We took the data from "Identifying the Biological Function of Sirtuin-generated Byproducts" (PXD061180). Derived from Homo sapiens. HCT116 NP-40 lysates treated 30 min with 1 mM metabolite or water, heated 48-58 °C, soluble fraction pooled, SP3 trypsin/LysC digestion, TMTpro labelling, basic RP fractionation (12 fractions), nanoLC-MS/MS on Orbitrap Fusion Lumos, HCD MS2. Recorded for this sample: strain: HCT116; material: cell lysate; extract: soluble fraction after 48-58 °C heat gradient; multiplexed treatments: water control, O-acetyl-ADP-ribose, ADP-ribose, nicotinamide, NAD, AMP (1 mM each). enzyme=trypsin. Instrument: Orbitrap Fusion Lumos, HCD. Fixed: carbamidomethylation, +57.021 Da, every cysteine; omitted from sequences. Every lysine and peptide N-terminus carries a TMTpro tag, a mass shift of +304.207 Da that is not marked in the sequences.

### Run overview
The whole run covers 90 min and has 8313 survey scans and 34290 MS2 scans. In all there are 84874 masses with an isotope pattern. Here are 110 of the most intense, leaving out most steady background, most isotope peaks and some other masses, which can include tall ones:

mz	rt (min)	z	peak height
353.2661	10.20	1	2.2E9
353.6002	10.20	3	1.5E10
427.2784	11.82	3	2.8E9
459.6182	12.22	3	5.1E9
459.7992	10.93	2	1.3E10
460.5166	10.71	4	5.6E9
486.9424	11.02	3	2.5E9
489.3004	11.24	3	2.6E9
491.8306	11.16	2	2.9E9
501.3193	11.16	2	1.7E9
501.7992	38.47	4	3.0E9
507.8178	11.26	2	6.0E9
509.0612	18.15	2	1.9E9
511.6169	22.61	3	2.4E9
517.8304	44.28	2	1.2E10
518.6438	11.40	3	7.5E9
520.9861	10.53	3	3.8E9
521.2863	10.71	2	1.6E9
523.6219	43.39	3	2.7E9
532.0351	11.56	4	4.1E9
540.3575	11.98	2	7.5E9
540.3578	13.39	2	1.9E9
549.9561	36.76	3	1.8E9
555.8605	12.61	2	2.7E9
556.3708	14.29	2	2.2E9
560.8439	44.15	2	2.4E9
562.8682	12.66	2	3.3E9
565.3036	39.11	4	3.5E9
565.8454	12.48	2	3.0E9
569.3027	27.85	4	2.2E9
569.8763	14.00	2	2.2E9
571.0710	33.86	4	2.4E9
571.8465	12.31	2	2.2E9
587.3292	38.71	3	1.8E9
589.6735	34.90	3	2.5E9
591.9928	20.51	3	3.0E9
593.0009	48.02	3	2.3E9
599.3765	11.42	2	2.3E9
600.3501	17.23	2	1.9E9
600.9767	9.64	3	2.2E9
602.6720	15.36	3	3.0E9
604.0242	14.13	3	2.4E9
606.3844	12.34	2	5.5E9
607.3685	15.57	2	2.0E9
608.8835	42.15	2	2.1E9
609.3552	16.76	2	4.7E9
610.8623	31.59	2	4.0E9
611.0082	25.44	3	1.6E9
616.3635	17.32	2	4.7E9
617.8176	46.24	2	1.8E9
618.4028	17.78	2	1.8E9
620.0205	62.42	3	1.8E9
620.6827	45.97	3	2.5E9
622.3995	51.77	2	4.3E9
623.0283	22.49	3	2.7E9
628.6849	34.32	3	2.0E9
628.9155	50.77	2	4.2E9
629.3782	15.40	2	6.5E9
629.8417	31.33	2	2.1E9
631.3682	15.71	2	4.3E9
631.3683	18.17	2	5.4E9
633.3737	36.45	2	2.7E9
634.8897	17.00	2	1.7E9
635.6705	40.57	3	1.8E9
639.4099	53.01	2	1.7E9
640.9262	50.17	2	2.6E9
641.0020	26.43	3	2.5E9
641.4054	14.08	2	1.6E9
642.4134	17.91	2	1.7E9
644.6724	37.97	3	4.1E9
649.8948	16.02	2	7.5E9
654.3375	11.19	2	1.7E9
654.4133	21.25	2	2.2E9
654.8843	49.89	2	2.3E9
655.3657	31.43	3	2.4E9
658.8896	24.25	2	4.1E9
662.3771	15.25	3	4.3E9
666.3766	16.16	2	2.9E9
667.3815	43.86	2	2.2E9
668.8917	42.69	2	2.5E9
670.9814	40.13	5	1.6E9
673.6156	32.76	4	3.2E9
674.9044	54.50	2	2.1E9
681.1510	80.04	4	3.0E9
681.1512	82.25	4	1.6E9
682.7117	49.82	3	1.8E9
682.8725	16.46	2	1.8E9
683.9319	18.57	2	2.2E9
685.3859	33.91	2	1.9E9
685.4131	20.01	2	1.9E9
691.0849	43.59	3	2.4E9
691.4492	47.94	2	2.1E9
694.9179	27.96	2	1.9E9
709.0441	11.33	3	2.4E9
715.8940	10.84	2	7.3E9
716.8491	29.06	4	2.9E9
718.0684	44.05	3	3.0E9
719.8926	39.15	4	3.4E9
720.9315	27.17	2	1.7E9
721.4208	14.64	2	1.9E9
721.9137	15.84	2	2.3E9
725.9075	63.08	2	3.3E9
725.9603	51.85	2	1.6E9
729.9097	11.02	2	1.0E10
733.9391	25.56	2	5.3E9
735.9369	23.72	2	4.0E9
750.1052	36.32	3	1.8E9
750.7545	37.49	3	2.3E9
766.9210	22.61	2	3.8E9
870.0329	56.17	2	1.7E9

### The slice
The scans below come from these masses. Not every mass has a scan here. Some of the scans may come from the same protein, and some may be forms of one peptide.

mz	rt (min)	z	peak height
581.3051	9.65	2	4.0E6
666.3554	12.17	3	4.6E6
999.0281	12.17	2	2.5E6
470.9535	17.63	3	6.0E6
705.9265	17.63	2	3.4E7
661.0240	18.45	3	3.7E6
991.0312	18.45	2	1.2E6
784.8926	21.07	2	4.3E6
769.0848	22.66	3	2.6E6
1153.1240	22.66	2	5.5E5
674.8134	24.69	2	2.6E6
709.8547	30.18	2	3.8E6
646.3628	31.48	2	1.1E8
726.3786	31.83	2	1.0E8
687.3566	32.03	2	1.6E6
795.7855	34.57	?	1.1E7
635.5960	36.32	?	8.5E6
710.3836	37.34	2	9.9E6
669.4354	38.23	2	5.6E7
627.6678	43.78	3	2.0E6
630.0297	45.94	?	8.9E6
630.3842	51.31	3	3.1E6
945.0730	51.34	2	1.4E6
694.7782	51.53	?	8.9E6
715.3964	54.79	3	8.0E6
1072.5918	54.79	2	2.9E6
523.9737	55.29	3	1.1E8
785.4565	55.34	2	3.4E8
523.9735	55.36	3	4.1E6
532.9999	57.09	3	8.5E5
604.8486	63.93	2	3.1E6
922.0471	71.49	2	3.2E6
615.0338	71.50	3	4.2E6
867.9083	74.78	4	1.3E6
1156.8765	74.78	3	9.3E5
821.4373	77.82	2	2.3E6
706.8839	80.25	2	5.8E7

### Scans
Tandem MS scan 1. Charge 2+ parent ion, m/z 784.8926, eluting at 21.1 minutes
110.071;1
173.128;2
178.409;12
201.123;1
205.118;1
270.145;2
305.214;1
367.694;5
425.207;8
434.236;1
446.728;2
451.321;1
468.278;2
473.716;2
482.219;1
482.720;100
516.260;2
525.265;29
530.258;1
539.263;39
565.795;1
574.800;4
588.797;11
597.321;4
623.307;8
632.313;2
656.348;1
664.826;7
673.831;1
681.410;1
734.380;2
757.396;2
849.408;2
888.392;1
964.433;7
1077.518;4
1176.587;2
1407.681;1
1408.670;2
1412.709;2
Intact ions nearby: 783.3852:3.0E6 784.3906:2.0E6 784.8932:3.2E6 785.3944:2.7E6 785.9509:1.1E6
Assigned peaks:
mz,ion
205.12,y(2) +VS
468.28,b(1) +Y
597.32,b(2) +E
734.38,b(3) +H
849.41,b(4) +D
964.43,b(5) +D
482.72,b(5)++
1077.52,b(6) +I
539.26,b(6)++
1176.59,b(7) +V
588.80,b(7)++
632.31,b(8)++ +S
473.72,b(5)-H2O++
530.26,b(6)-H2O++
623.31,b(8)-H2O++
673.83,b(9)-H2O++
173.13,int. TV-CO
201.12,int. TV
110.07,immonium H
305.21,whole tag
Interpretation: YEHDDIVSTVS (0.99)
From: Methylosome protein WDR77 (WDR77, Q9BQA1)

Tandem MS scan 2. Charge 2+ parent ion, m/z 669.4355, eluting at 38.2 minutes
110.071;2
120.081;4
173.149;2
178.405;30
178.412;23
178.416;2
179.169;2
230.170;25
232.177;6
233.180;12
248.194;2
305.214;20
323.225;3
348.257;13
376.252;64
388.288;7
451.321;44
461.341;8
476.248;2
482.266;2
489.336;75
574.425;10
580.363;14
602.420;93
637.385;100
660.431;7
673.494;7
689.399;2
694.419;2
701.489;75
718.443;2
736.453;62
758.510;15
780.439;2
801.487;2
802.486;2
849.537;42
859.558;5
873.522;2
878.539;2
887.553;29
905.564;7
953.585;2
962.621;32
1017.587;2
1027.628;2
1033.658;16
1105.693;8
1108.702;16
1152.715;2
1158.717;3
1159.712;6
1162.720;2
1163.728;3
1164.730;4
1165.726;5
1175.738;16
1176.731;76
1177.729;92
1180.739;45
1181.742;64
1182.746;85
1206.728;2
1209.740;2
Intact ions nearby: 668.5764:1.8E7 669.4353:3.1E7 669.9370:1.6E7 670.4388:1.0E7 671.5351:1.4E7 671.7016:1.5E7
Assigned peaks:
mz,ion
451.32,y(1) +K
580.36,y(2) +E
637.39,y(3) +G
736.45,y(4) +V
849.54,y(5) +L
962.62,y(6) +L
376.25,b(1) +A
489.34,b(2) +L
602.42,b(3) +L
701.49,b(4) +V
758.51,b(5) +G
887.55,b(6) +E
718.44,y(4)-H2O
348.26,a(1)
461.34,a(2)
574.43,a(3)
673.49,a(4)
859.56,a(6)
660.43,p-H2O++
305.21,whole tag
Interpretation: ALLVGEK (0.99)
From: Splicing factor C9orf78 (C9orf78, Q9NZ63)

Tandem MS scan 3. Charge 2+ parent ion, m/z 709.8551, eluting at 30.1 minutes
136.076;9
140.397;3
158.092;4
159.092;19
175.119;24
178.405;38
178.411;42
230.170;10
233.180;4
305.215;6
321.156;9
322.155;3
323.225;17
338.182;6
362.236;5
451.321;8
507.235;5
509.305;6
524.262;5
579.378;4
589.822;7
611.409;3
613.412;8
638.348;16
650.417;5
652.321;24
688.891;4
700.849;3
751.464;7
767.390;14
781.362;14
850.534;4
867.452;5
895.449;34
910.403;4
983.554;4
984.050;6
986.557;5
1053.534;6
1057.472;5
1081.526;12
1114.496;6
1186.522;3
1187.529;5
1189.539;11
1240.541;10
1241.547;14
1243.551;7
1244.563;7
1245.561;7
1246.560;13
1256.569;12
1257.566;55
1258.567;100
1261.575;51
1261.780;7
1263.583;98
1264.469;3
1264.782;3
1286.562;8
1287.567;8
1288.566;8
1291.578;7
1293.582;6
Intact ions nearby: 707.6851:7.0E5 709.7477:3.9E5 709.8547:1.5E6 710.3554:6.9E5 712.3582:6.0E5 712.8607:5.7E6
Assigned peaks:
mz,ion
175.12,y(1) +R
338.18,y(2) +Y
524.26,y(3) +W
652.32,y(4) +Q
781.36,y(5) +E
910.40,y(6) +E
1057.47,y(7) +F
362.24,b(1) +G
509.31,b(2) +F
638.35,b(3) +E
767.39,b(4) +E
895.45,b(5) +Q
1081.53,b(6) +W
158.09,y(1)-NH3
321.16,y(2)-NH3
507.24,y(3)-NH3
867.45,a(5)
1053.53,a(6)
700.85,p-H2O++
136.08,immonium Y
159.09,immonium W
305.22,whole tag
Interpretation: GFEEQWYR (0.99)
From: Beta-glucuronidase (GUSB, P08236)

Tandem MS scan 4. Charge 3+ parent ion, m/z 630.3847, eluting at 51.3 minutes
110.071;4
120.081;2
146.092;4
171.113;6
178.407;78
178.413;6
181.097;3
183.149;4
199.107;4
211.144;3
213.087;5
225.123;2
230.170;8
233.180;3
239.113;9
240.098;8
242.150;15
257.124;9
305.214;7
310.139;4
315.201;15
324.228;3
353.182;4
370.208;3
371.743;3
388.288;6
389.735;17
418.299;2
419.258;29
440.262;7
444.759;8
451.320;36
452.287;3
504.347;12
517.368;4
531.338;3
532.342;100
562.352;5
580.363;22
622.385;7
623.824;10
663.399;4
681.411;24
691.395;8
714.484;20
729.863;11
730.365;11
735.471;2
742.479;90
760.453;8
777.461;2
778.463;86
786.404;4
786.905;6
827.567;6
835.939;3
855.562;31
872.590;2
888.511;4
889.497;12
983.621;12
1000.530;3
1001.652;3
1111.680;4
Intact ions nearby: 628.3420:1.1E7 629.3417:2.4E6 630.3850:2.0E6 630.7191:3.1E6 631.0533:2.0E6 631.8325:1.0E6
Assigned peaks:
mz,ion
451.32,y(1) +K
580.36,y(2) +E
681.41,y(3) +T
778.46,y(4) +P
389.74,y(4)++
419.26,b(1) +N
532.34,b(2) +L
742.48,b(4) +PI
855.56,b(5) +L
983.62,b(6) +Q
1111.68,b(7) +Q
562.35,y(2)-H2O
663.40,y(3)-H2O
760.45,y(4)-H2O
888.51,y(5)-H2O
889.50,y(5)-NH3
444.76,y(5)-H2O++
504.35,a(2)
714.48,a(4)
827.57,a(5)
171.11,int. PT-CO
181.10,int. PT-H2O
183.15,int. LP-CO
199.11,int. PT
211.14,int. LP
242.15,int. LQ
257.12,int. QQ
324.23,int. LPI
370.21,int. LQQ
452.29,int. PILQ
305.21,whole tag
Interpretation: NLPILQQPTEK (0.99)
From: Perilipin-3 (PLIN3, O60664)

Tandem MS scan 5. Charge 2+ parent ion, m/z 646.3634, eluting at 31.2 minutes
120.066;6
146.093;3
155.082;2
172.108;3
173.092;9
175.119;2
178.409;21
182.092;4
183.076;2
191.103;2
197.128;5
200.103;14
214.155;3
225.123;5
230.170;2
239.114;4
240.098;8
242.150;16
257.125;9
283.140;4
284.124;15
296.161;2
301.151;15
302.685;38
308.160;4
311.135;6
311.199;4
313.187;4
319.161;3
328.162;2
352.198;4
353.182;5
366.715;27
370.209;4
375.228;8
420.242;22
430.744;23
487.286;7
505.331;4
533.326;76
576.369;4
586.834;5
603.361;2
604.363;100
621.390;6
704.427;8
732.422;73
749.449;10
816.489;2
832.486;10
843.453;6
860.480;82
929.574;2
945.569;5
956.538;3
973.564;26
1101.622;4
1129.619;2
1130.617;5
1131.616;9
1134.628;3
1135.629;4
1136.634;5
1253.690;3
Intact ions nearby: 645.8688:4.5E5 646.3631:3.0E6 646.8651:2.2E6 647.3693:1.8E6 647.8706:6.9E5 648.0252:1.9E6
Assigned peaks:
mz,ion
120.07,y(1) +T
191.10,y(2) +A
319.16,y(3) +Q
420.24,b(1) +D
533.33,b(2) +I
604.36,b(3) +A
732.42,b(4) +Q
860.48,b(5) +Q
973.56,b(6) +L
1101.62,b(7) +Q
173.09,y(2)-H2O
301.15,y(3)-H2O
843.45,b(5)-NH3
956.54,b(6)-NH3
505.33,a(2)
576.37,a(3)
704.43,a(4)
832.49,a(5)
945.57,a(6)
172.11,int. AQ-CO
200.10,int. AQ
214.16,int. QL-CO
242.15,int. QL
257.13,int. QQ
313.19,int. IAQ
328.16,int. AQQ
370.21,int. QQL
Interpretation: DIAQQLQAT (0.99)
From: Perilipin-3 (PLIN3, O60664)

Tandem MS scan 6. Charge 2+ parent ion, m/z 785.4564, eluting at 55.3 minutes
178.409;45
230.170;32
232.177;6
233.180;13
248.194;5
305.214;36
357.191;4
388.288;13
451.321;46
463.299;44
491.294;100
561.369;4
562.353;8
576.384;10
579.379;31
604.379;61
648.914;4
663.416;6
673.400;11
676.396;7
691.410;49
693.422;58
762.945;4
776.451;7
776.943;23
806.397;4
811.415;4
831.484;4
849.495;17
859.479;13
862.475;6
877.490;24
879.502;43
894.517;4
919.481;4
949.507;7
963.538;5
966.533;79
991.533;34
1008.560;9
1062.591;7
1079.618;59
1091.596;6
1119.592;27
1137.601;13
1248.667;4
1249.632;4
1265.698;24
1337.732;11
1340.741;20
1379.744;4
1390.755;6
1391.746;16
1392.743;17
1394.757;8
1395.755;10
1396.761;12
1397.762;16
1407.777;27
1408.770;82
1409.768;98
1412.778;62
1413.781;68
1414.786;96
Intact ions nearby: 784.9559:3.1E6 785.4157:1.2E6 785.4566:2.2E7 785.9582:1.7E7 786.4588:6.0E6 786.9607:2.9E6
Assigned peaks:
mz,ion
451.32,y(1) +K
579.38,y(2) +Q
693.42,y(3) +N
879.50,y(4) +W
966.53,y(5) +S
1079.62,y(6) +L
491.29,b(1) +W
604.38,b(2) +L
691.41,b(3) +S
877.49,b(4) +W
991.53,b(5) +N
1119.59,b(6) +Q
561.37,y(2)-H2O
562.35,y(2)-NH3
676.40,y(3)-NH3
862.48,y(4)-NH3
949.51,y(5)-NH3
1062.59,y(6)-NH3
673.40,b(3)-H2O
859.48,b(4)-H2O
463.30,a(1)
576.38,a(2)
663.42,a(3)
849.50,a(4)
963.54,a(5)
1091.60,a(6)
776.45,p-H2O++
776.94,p-NH3++
305.21,whole tag
Interpretation: WLSWNQK (0.99)
From: Perilipin-3 (PLIN3, O60664)

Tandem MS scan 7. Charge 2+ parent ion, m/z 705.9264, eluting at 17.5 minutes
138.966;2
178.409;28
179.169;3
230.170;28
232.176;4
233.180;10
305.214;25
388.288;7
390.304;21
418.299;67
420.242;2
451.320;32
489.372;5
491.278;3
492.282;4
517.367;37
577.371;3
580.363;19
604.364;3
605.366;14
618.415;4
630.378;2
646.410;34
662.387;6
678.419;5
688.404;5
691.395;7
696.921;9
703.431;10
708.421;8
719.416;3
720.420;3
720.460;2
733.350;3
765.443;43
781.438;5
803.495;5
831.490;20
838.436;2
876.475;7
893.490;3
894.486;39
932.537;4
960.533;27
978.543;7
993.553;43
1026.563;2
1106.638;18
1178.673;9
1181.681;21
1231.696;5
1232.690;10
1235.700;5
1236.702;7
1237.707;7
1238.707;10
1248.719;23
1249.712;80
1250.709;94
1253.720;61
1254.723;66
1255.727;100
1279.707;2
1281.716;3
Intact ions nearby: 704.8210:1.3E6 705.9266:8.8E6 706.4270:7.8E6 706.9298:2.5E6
Assigned peaks:
mz,ion
451.32,y(1) +K
580.36,y(2) +E
708.42,y(3) +Q
765.44,y(4) +G
894.49,y(5) +E
993.55,y(6) +V
418.30,b(1) +L
517.37,b(2) +V
646.41,b(3) +E
703.43,b(4) +G
831.49,b(5) +Q
960.53,b(6) +E
691.40,y(3)-NH3
876.48,y(5)-H2O
390.30,a(1)
489.37,a(2)
618.42,a(3)
803.50,a(5)
932.54,a(6)
696.92,p-H2O++
305.21,whole tag
Interpretation: LVEGQEK (0.99)
From: Perilipin-3 (PLIN3, O60664)

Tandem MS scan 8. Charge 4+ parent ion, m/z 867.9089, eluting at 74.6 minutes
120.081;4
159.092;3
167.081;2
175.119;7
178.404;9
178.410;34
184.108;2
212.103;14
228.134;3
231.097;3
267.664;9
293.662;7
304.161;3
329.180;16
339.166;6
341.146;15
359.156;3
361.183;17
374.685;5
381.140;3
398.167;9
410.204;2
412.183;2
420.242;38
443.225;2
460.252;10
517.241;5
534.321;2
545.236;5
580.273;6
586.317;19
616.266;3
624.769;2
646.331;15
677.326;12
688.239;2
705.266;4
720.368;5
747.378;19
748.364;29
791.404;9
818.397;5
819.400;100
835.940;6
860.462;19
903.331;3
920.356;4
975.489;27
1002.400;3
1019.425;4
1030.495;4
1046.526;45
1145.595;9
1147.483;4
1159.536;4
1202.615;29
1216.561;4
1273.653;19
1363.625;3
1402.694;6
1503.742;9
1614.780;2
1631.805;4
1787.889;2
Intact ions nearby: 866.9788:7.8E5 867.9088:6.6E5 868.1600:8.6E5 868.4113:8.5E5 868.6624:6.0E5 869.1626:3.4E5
Assigned peaks:
mz,ion
175.12,y(1) +R
304.16,y(2) +E
361.18,y(3) +G
460.25,y(4) +V
646.33,y(5) +W
747.38,y(6) +T
860.46,y(7) +L
975.49,y(8) +D
1046.53,y(9) +A
1145.60,y(10) +V
1202.62,y(11) +G
1273.65,y(12) +A
1402.69,y(13) +E
1503.74,y(14) +T
1631.81,y(15) +Q
1787.89,y(17) +GV
420.24,b(1) +D
677.33,b(3) +PC
748.36,b(4) +A
819.40,b(5) +A
1030.50,b(7) +PN
1159.54,b(8) +E
1216.56,b(9) +G
1363.63,b(10) +F
443.23,y(4)-NH3
1614.78,y(15)-NH3
720.37,a(4)
791.40,a(5)
184.11,int. PN-CO
212.10,int. PN
228.13,int. VQ
231.10,int. TE
329.18,int. VQT
341.15,int. PNE
359.16,int. QTE
398.17,int. PNEG
412.18,int. APNE
545.24,int. PNEGF
705.27,int. PNEGFC
120.08,immonium F
159.09,immonium W
Interpretation: DPCAAPNEGFCSAGVQTEAGVADLTWVGER (0.99)
From: Methylosome protein WDR77 (WDR77, Q9BQA1)

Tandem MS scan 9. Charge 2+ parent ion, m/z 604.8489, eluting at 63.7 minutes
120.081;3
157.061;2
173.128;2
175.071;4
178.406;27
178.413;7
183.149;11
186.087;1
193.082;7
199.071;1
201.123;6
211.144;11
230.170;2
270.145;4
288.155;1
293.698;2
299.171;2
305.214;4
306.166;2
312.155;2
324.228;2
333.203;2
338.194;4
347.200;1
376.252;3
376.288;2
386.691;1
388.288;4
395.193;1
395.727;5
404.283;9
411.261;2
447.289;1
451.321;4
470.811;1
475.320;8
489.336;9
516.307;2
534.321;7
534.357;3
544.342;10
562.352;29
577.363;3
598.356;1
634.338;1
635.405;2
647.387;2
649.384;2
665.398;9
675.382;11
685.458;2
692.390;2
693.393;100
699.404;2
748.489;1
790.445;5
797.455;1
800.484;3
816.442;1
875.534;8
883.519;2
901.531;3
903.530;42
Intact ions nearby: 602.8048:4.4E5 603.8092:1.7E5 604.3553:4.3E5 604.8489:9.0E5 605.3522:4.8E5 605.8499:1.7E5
Assigned peaks:
mz,ion
193.08,y(2) +SS
306.17,y(3) +I
516.31,y(5) +PL
404.28,b(1) +V
475.32,b(2) +A
562.35,b(3) +S
693.39,b(4) +M
790.45,b(5) +P
903.53,b(6) +L
175.07,y(2)-H2O
288.16,y(3)-H2O
544.34,b(3)-H2O
675.38,b(4)-H2O
376.29,a(1)
534.36,a(3)
665.40,a(4)
875.53,a(6)
173.13,int. IS-CO
183.15,int. PL-CO
201.12,int. IS
211.14,int. PL
324.23,int. PLI
411.26,int. PLIS
305.21,whole tag
Interpretation: VASMPLISS (0.99)
From: Perilipin-3 (PLIN3, O60664)

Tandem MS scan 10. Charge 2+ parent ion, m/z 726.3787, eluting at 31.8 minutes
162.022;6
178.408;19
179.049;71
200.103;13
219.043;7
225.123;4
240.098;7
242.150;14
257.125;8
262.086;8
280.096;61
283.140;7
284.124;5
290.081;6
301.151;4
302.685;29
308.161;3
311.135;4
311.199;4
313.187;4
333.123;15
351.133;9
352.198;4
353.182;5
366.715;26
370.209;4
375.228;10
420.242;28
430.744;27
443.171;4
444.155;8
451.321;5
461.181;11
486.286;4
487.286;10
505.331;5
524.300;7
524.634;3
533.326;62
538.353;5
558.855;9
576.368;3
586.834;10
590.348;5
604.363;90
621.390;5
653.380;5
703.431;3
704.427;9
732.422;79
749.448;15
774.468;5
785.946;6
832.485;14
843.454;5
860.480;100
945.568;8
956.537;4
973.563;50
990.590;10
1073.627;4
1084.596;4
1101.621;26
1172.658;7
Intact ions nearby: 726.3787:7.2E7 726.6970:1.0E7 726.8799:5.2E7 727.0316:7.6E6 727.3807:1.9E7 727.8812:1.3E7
Relative to scan 5, this peptide measures about 160.03 Da heavier. Shared peaks include scan 5's b(1), b(2), b(3), b(4), b(5), b(6) and b(7). Shifted by that mass: scan 5's y(1) to 280.10 (y(2) here), y(2) to 351.13 (y(3) here).
Assigned peaks:
mz,ion
179.05,y(1) +C
280.10,y(2) +T
351.13,y(3) +A
420.24,b(1) +D
533.33,b(2) +I
604.36,b(3) +A
732.42,b(4) +Q
860.48,b(5) +Q
973.56,b(6) +L
1101.62,b(7) +Q
1172.66,b(8) +A
262.09,y(2)-H2O
333.12,y(3)-H2O
461.18,y(4)-H2O
843.45,b(5)-NH3
956.54,b(6)-NH3
1084.60,b(7)-NH3
505.33,a(2)
576.37,a(3)
704.43,a(4)
832.49,a(5)
945.57,a(6)
1073.63,a(7)
200.10,int. AQ
242.15,int. QL
257.13,int. QQ
283.14,int. QAT-H2O
301.15,int. QAT
313.19,int. IAQ
370.21,int. QQL
Interpretation: DIAQQLQATC (0.99)
From: Perilipin-3 (PLIN3, O60664)

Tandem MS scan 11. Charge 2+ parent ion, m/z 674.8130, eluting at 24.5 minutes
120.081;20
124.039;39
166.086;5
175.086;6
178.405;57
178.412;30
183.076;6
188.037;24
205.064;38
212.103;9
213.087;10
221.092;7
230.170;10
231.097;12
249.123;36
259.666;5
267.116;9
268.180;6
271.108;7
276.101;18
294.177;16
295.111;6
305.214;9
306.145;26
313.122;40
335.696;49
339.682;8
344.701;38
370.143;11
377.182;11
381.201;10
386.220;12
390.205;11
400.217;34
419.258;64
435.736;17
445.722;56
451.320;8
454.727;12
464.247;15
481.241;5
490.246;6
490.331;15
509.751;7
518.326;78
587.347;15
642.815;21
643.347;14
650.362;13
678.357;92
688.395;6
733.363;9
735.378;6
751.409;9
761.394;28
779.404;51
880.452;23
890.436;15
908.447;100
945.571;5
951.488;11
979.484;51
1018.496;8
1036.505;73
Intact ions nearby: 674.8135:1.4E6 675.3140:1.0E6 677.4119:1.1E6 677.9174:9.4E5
Assigned peaks:
mz,ion
166.09,y(1) +F
313.12,y(2) +M[Oxidation]
370.14,y(3) +G
419.26,b(1) +N
518.33,b(2) +V
678.36,b(3) +C
779.40,b(4) +T
908.45,b(5) +E
979.48,b(6) +A
1036.51,b(7) +G
249.12,y(2)-CH4SO
295.11,y(2)-H2O
306.15,y(3)-CH4SO
377.18,y(4)-CH4SO
761.39,b(4)-H2O
890.44,b(5)-H2O
1018.50,b(7)-H2O
490.33,a(2)
650.36,a(3)
751.41,a(4)
880.45,a(5)
951.49,a(6)
642.82,p-CH4SO++
205.06,int. GM[Oxidation]
213.09,int. TE-H2O
231.10,int. TE
276.10,int. AGM[Oxidation]
120.08,immonium F
305.21,whole tag
Interpretation: NVCTEAGM[Oxidation]F (0.99)
From: 26S proteasome regulatory subunit 10B (PSMC6, P62333)

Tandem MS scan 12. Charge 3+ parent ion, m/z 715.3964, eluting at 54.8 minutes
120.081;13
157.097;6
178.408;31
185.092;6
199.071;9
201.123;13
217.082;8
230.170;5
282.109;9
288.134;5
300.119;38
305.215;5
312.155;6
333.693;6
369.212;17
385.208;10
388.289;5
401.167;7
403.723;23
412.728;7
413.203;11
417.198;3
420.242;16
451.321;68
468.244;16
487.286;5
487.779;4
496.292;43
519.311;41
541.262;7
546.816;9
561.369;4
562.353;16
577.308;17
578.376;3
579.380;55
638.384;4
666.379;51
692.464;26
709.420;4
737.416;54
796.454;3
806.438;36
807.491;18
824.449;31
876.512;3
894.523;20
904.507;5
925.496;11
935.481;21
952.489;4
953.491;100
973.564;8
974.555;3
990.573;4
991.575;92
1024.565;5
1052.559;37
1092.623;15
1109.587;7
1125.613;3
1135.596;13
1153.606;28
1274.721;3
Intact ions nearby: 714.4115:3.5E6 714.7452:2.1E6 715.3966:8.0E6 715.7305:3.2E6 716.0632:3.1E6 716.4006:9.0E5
Assigned peaks:
mz,ion
451.32,y(1) +K
579.38,y(2) +Q
692.46,y(3) +L
807.49,y(4) +D
894.52,y(5) +S
991.58,y(6) +P
496.29,y(6)++
1092.62,y(7) +T
546.82,y(7)++
420.24,b(1) +D
519.31,b(2) +V
666.38,b(3) +F
737.42,b(4) +A
824.45,b(5) +S
953.49,b(6) +E
1052.56,b(7) +V
1153.61,b(8) +T
561.37,y(2)-H2O
562.35,y(2)-NH3
876.51,y(5)-H2O
973.56,y(6)-H2O
974.56,y(6)-NH3
487.29,y(6)-H2O++
487.78,y(6)-NH3++
806.44,b(5)-H2O
935.48,b(6)-H2O
1135.60,b(8)-H2O
638.38,a(3)
709.42,a(4)
796.45,a(5)
925.50,a(6)
1024.57,a(7)
1125.61,a(8)
157.10,int. PS-CO
185.09,int. PS
199.07,int. SE-H2O
201.12,int. VT
217.08,int. SE
282.11,int. PSD-H2O
300.12,int. PSD
385.21,int. VTPS
401.17,int. TPSD
413.20,int. PSDL
417.20,int. SEVT
541.26,int. PSDLQ
120.08,immonium F
305.22,whole tag
Interpretation: DVFASEVTPSDLQK (0.99)
From: Protein ELYS (AHCTF1, Q8WYP5)

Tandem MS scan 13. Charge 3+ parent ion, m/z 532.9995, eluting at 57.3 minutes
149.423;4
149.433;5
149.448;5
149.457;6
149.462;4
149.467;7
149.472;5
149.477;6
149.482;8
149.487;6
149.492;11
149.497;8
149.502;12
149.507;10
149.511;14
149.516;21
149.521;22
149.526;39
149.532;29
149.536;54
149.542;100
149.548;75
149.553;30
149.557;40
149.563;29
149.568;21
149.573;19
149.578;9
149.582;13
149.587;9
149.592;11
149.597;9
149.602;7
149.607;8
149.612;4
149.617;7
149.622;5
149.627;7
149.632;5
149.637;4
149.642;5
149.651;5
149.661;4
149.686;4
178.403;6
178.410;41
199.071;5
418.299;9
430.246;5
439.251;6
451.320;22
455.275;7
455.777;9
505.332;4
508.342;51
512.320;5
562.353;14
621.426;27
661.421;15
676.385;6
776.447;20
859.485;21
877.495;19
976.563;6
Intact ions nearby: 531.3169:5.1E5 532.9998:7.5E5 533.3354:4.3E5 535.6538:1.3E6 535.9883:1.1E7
Assigned peaks:
mz,ion
451.32,y(1) +K
508.34,y(2) +G
621.43,y(3) +L
418.30,b(1) +L
505.33,b(2) +S
562.35,b(3) +G
661.42,b(4) +V
776.45,b(5) +D
877.50,b(6) +T
976.56,b(7) +V
859.49,b(6)-H2O
Interpretation: LSGVDTVLGK (0.99)
From: Perilipin-3 (PLIN3, O60664)

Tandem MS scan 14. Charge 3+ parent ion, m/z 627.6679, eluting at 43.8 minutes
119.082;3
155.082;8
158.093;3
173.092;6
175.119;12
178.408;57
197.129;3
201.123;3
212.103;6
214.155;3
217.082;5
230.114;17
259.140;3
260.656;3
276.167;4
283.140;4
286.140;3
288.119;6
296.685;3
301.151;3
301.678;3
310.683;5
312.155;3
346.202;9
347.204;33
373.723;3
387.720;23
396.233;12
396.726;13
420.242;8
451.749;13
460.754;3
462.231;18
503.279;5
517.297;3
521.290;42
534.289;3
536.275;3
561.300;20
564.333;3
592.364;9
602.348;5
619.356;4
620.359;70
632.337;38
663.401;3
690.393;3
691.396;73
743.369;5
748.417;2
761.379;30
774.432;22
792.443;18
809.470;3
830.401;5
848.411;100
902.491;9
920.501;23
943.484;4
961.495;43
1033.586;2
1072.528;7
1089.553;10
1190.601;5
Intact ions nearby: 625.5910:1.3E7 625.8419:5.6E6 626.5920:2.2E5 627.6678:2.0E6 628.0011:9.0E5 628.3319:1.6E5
Assigned peaks:
mz,ion
175.12,y(1) +R
276.17,y(2) +T
347.20,y(3) +A
462.23,y(4) +D
561.30,y(5) +V
632.34,y(6) +A
761.38,y(7) +E
848.41,y(8) +S
961.50,y(9) +L
1089.55,y(10) +Q
1190.60,y(11) +T
420.24,b(1) +D
521.29,b(2) +T
620.36,b(3) +V
691.40,b(4) +A
792.44,b(5) +T
920.50,b(6) +Q
1033.59,b(7) +L
158.09,y(1)-NH3
259.14,y(2)-NH3
743.37,y(7)-H2O
830.40,y(8)-H2O
943.48,y(9)-H2O
1072.53,y(10)-NH3
536.28,y(10)-H2O++
503.28,b(2)-H2O
602.35,b(3)-H2O
774.43,b(5)-H2O
902.49,b(6)-H2O
592.36,a(3)
663.40,a(4)
155.08,int. AT-H2O
173.09,int. AT
201.12,int. TV
212.10,int. TQ-H2O
217.08,int. SE
230.11,int. TQ
283.14,int. ATQ-H2O
286.14,int. AVD
288.12,int. SEA
301.15,int. ATQ
Interpretation: DTVATQLSEAVDATR (0.99)
From: Perilipin-3 (PLIN3, O60664)

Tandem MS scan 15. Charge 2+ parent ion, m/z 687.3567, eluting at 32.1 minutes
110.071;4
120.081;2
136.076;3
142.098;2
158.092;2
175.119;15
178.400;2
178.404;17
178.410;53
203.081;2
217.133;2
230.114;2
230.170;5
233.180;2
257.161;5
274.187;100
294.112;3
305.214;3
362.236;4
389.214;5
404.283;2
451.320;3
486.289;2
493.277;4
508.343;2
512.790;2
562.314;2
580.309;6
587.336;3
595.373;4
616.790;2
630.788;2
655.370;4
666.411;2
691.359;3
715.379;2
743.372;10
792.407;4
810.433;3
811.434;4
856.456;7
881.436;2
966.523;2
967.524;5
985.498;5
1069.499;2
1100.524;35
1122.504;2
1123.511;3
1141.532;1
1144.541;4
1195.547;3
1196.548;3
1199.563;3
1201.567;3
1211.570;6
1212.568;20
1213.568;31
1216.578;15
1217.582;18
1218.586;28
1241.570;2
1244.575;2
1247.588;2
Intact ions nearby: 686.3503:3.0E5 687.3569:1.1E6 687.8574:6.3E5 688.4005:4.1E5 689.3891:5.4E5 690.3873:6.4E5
Assigned peaks:
mz,ion
175.12,y(1) +R
274.19,y(2) +V
389.21,y(3) +D
881.44,y(7)
362.24,b(1) +G
493.28,b(2) +M
580.31,b(3) +S
743.37,b(4) +Y
856.46,b(5) +L
985.50,b(6) +E
1100.52,b(7) +D
158.09,y(1)-NH3
257.16,y(2)-NH3
715.38,a(4)
136.08,immonium Y
305.21,whole tag
Interpretation: GMSYLEDVR (0.99)
From: Receptor tyrosine-protein kinase erbB-2 (ERBB2, P04626)

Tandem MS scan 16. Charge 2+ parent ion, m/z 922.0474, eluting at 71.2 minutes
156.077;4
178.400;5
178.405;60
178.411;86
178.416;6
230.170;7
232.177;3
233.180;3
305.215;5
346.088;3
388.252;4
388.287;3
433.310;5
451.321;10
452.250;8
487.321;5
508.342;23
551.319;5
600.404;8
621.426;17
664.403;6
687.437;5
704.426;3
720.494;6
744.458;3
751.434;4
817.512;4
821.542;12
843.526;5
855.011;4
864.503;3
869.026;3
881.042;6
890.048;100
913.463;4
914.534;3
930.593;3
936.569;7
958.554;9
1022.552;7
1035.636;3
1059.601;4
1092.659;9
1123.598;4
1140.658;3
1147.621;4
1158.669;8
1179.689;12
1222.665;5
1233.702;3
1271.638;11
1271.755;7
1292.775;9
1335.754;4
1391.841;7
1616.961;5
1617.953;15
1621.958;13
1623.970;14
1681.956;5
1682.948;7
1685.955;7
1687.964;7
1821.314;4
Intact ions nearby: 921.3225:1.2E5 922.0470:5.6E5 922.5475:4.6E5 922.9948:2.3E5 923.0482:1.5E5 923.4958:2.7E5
Relative to scan 13, this peptide measures about 246.10 Da heavier. The peaks in common include that scan's y(1), y(2) and y(3). Shifted by that mass: that scan's b(1) to 664.40 (b(3) here), b(2) to 751.43 (b(4) here), b(5) to 1022.55 (b(7) here), b(6) to 1123.60 (b(8) here), b(7) to 1222.67 (b(9) here).
Assigned peaks:
mz,ion
451.32,y(1) +K
508.34,y(2) +G
621.43,y(3) +L
720.49,y(4) +V
821.54,y(5) +T
936.57,y(6) +D
1035.64,y(7) +V
1092.66,y(8) +G
1179.69,y(9) +S
1292.78,y(10) +L
1391.84,y(11) +V
452.25,b(1) +M[Oxidation]
551.32,b(2) +V
664.40,b(3) +L
751.43,b(4) +S
1022.55,b(7) +GVD
1123.60,b(8) +T
1222.67,b(9) +V
1335.75,b(10) +L
433.31,y(1)-H2O
487.32,b(2)-CH4SO
600.40,b(3)-CH4SO
687.44,b(4)-CH4SO
744.46,b(5)-CH4SO
843.53,b(6)-CH4SO
958.55,b(7)-CH4SO
1059.60,b(8)-CH4SO
1158.67,b(9)-CH4SO
1271.76,b(10)-CH4SO
890.05,p-CH4SO++
305.22,whole tag
Interpretation: M[Oxidation]VLSGVDTVLGK (0.99)
From: Perilipin-3 (PLIN3, O60664)

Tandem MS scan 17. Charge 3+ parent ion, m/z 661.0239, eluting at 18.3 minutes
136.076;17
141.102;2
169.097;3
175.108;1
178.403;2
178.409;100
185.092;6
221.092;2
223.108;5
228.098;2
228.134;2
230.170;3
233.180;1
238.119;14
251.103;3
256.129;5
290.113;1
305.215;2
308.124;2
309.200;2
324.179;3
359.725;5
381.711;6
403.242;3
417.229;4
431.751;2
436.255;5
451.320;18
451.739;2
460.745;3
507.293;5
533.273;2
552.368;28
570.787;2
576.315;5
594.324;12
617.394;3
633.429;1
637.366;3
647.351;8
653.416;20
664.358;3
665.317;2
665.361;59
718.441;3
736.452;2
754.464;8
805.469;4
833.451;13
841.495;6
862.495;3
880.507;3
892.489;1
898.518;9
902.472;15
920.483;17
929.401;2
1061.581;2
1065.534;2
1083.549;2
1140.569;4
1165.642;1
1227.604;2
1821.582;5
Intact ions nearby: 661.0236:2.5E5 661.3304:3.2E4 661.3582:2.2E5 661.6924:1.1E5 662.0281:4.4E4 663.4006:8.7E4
Assigned peaks:
mz,ion
451.32,y(1) +K
552.37,y(2) +T
653.42,y(3) +T
754.46,y(4) +T
841.50,y(5) +S
898.52,y(6) +G
1061.58,y(7) +Y
436.26,b(1) +M
507.29,b(2) +A
594.32,b(3) +S
665.36,b(4) +A
833.45,b(6) +PA
920.48,b(7) +S
1083.55,b(8) +Y
1140.57,b(9) +G
1227.60,b(10) +S
736.45,y(4)-H2O
880.51,y(6)-H2O
576.32,b(3)-H2O
647.35,b(4)-H2O
902.47,b(7)-H2O
1065.53,b(8)-H2O
637.37,a(4)
892.49,a(7)
141.10,int. AP-CO
169.10,int. AP
221.09,int. YG
223.11,int. SY-CO
238.12,int. SAP-H2O
251.10,int. SY
256.13,int. SAP
290.11,int. SYG-H2O
308.12,int. SYG
136.08,immonium Y
305.22,whole tag
Interpretation: MASAPASYGSTTTK (0.99)
From: Sec1 family domain-containing protein 1 (SCFD1, Q8WVM8)

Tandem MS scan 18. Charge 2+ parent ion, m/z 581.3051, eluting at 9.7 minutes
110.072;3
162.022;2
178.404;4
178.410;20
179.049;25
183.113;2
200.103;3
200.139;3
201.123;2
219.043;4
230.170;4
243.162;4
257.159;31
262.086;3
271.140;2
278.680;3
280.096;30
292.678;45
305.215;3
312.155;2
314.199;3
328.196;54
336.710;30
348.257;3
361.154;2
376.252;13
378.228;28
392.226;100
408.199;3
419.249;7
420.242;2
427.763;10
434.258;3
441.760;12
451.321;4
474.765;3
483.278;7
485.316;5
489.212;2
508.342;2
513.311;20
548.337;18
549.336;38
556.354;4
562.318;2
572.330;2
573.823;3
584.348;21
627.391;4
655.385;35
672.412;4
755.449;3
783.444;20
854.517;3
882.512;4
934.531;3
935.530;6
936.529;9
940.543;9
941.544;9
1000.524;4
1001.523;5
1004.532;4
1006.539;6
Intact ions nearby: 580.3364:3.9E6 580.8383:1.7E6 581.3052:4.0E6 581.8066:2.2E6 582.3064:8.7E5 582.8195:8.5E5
Assigned peaks:
mz,ion
179.05,y(1) +C
280.10,y(2) +T
376.25,b(1) +A
513.31,b(2) +H
584.35,b(3) +A
655.39,b(4) +A
328.20,b(4)++
783.44,b(5) +Q
392.23,b(5)++
882.51,b(6) +V
441.76,b(6)++
262.09,y(2)-H2O
361.15,y(3)-H2O
489.21,y(4)-H2O
483.28,b(7)-H2O++
348.26,a(1)
485.32,a(2)
556.35,a(3)
627.39,a(4)
755.45,a(5)
854.52,a(6)
183.11,int. VT-H2O
200.10,int. AQ
201.12,int. VT
271.14,int. AAQ
408.20,int. HAAQ
110.07,immonium H
305.22,whole tag
Interpretation: AHAAQVTC (0.99)
From: Methylosome protein WDR77 (WDR77, Q9BQA1)

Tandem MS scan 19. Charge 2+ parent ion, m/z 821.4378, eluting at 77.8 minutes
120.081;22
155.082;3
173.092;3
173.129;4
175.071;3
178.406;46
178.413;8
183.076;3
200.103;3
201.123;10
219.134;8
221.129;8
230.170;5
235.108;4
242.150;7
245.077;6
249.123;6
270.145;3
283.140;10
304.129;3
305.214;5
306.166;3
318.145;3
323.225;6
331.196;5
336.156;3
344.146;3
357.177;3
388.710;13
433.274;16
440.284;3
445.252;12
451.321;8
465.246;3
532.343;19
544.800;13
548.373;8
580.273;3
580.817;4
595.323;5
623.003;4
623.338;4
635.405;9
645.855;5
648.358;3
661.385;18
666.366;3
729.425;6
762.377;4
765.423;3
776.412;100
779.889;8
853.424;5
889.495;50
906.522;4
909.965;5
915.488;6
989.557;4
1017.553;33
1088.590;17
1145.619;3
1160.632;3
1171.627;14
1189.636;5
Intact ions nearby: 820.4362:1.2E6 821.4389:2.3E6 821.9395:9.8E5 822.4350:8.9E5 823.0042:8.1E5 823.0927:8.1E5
Assigned peaks:
mz,ion
219.13,y(2) +SI
306.17,y(3) +S
433.27,b(1) +Q
532.34,b(2) +V
661.39,b(3) +E
776.41,b(4) +D
889.50,b(5) +L
1017.55,b(6) +Q
1088.59,b(7) +A
1189.64,b(8) +T
201.12,y(2)-H2O
1171.63,b(8)-H2O
989.56,a(6)
155.08,int. AT-H2O
173.09,int. AT
175.07,int. SS
200.10,int. QA
221.13,int. TF-CO
235.11,int. FS
242.15,int. LQ
245.08,int. ED
249.12,int. TF
318.15,int. TFS-H2O
336.16,int. TFS
344.15,int. VED
357.18,int. DLQ
120.08,immonium F
305.21,whole tag
Interpretation: QVEDLQATFSSI (0.99)
From: Perilipin-3 (PLIN3, O60664)

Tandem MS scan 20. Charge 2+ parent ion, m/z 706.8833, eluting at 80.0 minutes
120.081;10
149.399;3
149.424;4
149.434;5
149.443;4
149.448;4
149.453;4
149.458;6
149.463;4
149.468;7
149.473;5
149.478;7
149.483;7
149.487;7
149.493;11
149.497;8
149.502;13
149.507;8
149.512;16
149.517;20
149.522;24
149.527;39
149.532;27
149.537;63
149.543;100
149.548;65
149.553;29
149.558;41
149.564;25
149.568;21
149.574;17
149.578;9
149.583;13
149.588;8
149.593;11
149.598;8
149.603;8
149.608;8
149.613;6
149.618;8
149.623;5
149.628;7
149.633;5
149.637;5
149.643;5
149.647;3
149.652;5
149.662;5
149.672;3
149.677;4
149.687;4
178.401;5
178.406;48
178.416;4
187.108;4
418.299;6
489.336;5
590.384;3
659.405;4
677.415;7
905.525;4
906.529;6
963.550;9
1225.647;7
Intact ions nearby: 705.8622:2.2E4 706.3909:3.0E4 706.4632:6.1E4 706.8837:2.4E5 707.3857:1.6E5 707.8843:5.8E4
Assigned peaks:
mz,ion
418.30,b(1) +I
489.34,b(2) +A
590.38,b(3) +T
677.42,b(4) +S
905.53,b(6) +LD
659.41,b(4)-H2O
120.08,immonium F
Interpretation: IATSLDGFDVA (0.45)
From: Perilipin-3 (PLIN3, O60664), if the peptide is right

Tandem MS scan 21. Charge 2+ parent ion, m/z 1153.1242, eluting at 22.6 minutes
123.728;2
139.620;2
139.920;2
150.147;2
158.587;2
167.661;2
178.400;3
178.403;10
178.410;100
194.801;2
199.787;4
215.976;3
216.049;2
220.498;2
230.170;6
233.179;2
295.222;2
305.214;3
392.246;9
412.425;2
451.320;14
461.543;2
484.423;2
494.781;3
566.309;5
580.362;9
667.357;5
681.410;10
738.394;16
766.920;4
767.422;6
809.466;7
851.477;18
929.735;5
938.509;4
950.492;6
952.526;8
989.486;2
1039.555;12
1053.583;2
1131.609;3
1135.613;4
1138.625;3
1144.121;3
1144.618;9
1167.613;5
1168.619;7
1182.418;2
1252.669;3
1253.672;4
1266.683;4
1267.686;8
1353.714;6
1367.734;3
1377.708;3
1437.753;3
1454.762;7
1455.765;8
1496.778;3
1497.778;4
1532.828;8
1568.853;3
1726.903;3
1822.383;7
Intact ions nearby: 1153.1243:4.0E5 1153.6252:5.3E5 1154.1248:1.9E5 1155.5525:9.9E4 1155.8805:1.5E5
Assigned peaks:
mz,ion
451.32,y(1) +K
580.36,y(2) +E
681.41,y(3) +T
809.47,y(4) +Q
938.51,y(5) +E
1039.56,y(6) +T
1138.63,y(7) +V
1252.67,y(8) +N
1353.71,y(9) +T
1454.76,y(10) +T
392.25,b(1) +S
566.31,b(3) +SS
667.36,b(4) +T
738.39,b(5) +A
851.48,b(6) +L
952.53,b(7) +T
1167.61,b(9) +TN
1266.68,b(10) +V
1367.73,b(11) +T
1496.78,b(12) +E
1144.12,p-H2O++
305.21,whole tag
1168.62,b(9) M+1
1253.67,y(8) M+1
1455.77,y(10) M+1
1497.78,b(12) M+1
Interpretation: SSSTALTTNVTEQTEK (0.99)
From: Protein ELYS (AHCTF1, Q8WYP5)

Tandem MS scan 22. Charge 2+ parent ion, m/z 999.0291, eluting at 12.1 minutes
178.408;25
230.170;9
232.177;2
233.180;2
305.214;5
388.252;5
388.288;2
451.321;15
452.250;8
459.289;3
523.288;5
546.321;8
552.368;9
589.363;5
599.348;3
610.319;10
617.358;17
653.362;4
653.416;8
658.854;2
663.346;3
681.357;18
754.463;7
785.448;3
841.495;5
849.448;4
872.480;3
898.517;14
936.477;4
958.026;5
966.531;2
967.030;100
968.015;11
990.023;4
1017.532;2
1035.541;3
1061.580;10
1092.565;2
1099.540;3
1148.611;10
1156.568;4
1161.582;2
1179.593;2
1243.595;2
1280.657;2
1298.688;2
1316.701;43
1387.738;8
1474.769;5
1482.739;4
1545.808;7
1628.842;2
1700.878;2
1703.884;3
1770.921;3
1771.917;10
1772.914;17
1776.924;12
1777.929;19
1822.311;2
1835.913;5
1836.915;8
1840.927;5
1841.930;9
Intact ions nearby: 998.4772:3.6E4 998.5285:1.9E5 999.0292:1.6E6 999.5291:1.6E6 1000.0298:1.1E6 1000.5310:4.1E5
Relative to scan 17, this peptide measures about 15.99 Da heavier. Shared peaks include that scan's y(1), y(2), y(3), y(4), y(5), y(6) and y(7). Moved by the same mass: that scan's b(1) to 452.25, b(2) to 523.29, b(3) to 610.32, b(4) to 681.36, b(6) to 849.45.
Assigned peaks:
mz,ion
451.32,y(1) +K
552.37,y(2) +T
653.42,y(3) +T
754.46,y(4) +T
841.50,y(5) +S
898.52,y(6) +G
1061.58,y(7) +Y
1148.61,y(8) +S
1316.70,y(10) +PA
658.85,y(10)++
1387.74,y(11) +A
1474.77,y(12) +S
1545.81,y(13) +A
452.25,b(1) +M[Oxidation]
523.29,b(2) +A
610.32,b(3) +S
681.36,b(4) +A
849.45,b(6) +PA
936.48,b(7) +S
1099.54,b(8) +Y
1156.57,b(9) +G
1243.60,b(10) +S
1298.69,y(10)-H2O
459.29,b(2)-CH4SO
546.32,b(3)-CH4SO
617.36,b(4)-CH4SO
663.35,b(4)-H2O
785.45,b(6)-CH4SO
872.48,b(7)-CH4SO
1035.54,b(8)-CH4SO
1092.57,b(9)-CH4SO
1179.59,b(10)-CH4SO
1482.74,b(13)-CH4SO
653.36,a(4)
967.03,p-CH4SO++
990.02,p-H2O++
305.21,whole tag
Interpretation: M[Oxidation]ASAPASYGSTTTK (0.99)
From: Sec1 family domain-containing protein 1 (SCFD1, Q8WVM8)

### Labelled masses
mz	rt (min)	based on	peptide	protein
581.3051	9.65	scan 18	AHAAQVTC	WDR77
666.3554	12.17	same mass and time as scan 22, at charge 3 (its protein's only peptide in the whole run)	M[Oxidation]ASAPASYGSTTTK	SCFD1 (rests on one peptide)
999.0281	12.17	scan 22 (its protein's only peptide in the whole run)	M[Oxidation]ASAPASYGSTTTK	SCFD1 (rests on one peptide)
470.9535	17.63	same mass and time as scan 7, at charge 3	LVEGQEK	PLIN3
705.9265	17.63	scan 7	LVEGQEK	PLIN3
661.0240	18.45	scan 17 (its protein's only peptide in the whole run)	MASAPASYGSTTTK	SCFD1 (rests on one peptide)
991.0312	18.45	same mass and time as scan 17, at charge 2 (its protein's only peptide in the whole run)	MASAPASYGSTTTK	SCFD1 (rests on one peptide)
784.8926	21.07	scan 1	YEHDDIVSTVS	WDR77
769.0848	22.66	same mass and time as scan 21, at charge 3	SSSTALTTNVTEQTEK	AHCTF1
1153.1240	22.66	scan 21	SSSTALTTNVTEQTEK	AHCTF1
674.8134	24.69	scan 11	NVCTEAGM[Oxidation]F	PSMC6
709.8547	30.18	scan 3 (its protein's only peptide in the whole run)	GFEEQWYR	GUSB (rests on one peptide)
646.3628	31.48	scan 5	DIAQQLQAT	PLIN3
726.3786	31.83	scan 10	DIAQQLQATC	PLIN3
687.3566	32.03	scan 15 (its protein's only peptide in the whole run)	GMSYLEDVR	ERBB2 (rests on one peptide)
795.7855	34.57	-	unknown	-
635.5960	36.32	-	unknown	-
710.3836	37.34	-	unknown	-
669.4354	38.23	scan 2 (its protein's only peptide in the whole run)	ALLVGEK	C9orf78 (rests on one peptide)
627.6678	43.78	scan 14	DTVATQLSEAVDATR	PLIN3
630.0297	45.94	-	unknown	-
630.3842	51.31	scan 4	NLPILQQPTEK	PLIN3
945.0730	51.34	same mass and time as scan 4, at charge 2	NLPILQQPTEK	PLIN3
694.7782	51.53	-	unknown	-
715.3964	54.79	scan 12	DVFASEVTPSDLQK	AHCTF1
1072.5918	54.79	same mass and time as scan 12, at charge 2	DVFASEVTPSDLQK	AHCTF1
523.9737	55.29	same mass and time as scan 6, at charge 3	WLSWNQK	PLIN3
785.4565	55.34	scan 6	WLSWNQK	PLIN3
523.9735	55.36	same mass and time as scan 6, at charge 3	WLSWNQK	PLIN3
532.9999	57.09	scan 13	LSGVDTVLGK	PLIN3
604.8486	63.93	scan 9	VASMPLISS	PLIN3
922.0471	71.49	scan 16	M[Oxidation]VLSGVDTVLGK	PLIN3
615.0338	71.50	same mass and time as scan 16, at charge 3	M[Oxidation]VLSGVDTVLGK	PLIN3
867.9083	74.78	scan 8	DPCAAPNEGFCSAGVQTEAGVADLTWVGER	WDR77
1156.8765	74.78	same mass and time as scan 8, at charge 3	DPCAAPNEGFCSAGVQTEAGVADLTWVGER	WDR77
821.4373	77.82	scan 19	QVEDLQATFSSI	PLIN3
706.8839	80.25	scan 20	IATSLDGFDVA (only a guess)	PLIN3, if the peptide is right

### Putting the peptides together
- Scans 1, 8 and 18: 3 peptides of Methylosome protein WDR77 (WDR77, Q9BQA1). These scans cover residues 63-92, 122-132 and 165-172 of its 342 residues.
- Scans 4, 5, 6, 7, 9, 10, 13, 14, 16 and 19: 10 peptides of Perilipin-3 (PLIN3, O60664). These scans cover residues 29-37, 106-116, 141-155, 184-195, 290-296, 301-307, 332-341 and 365-376 of its 434 residues. Scan 20 may belong here too.
- Scans 12 and 21: 2 peptides of Protein ELYS (AHCTF1, Q8WYP5). These scans cover residues 1342-1357 and 1362-1375 of its 2266 residues.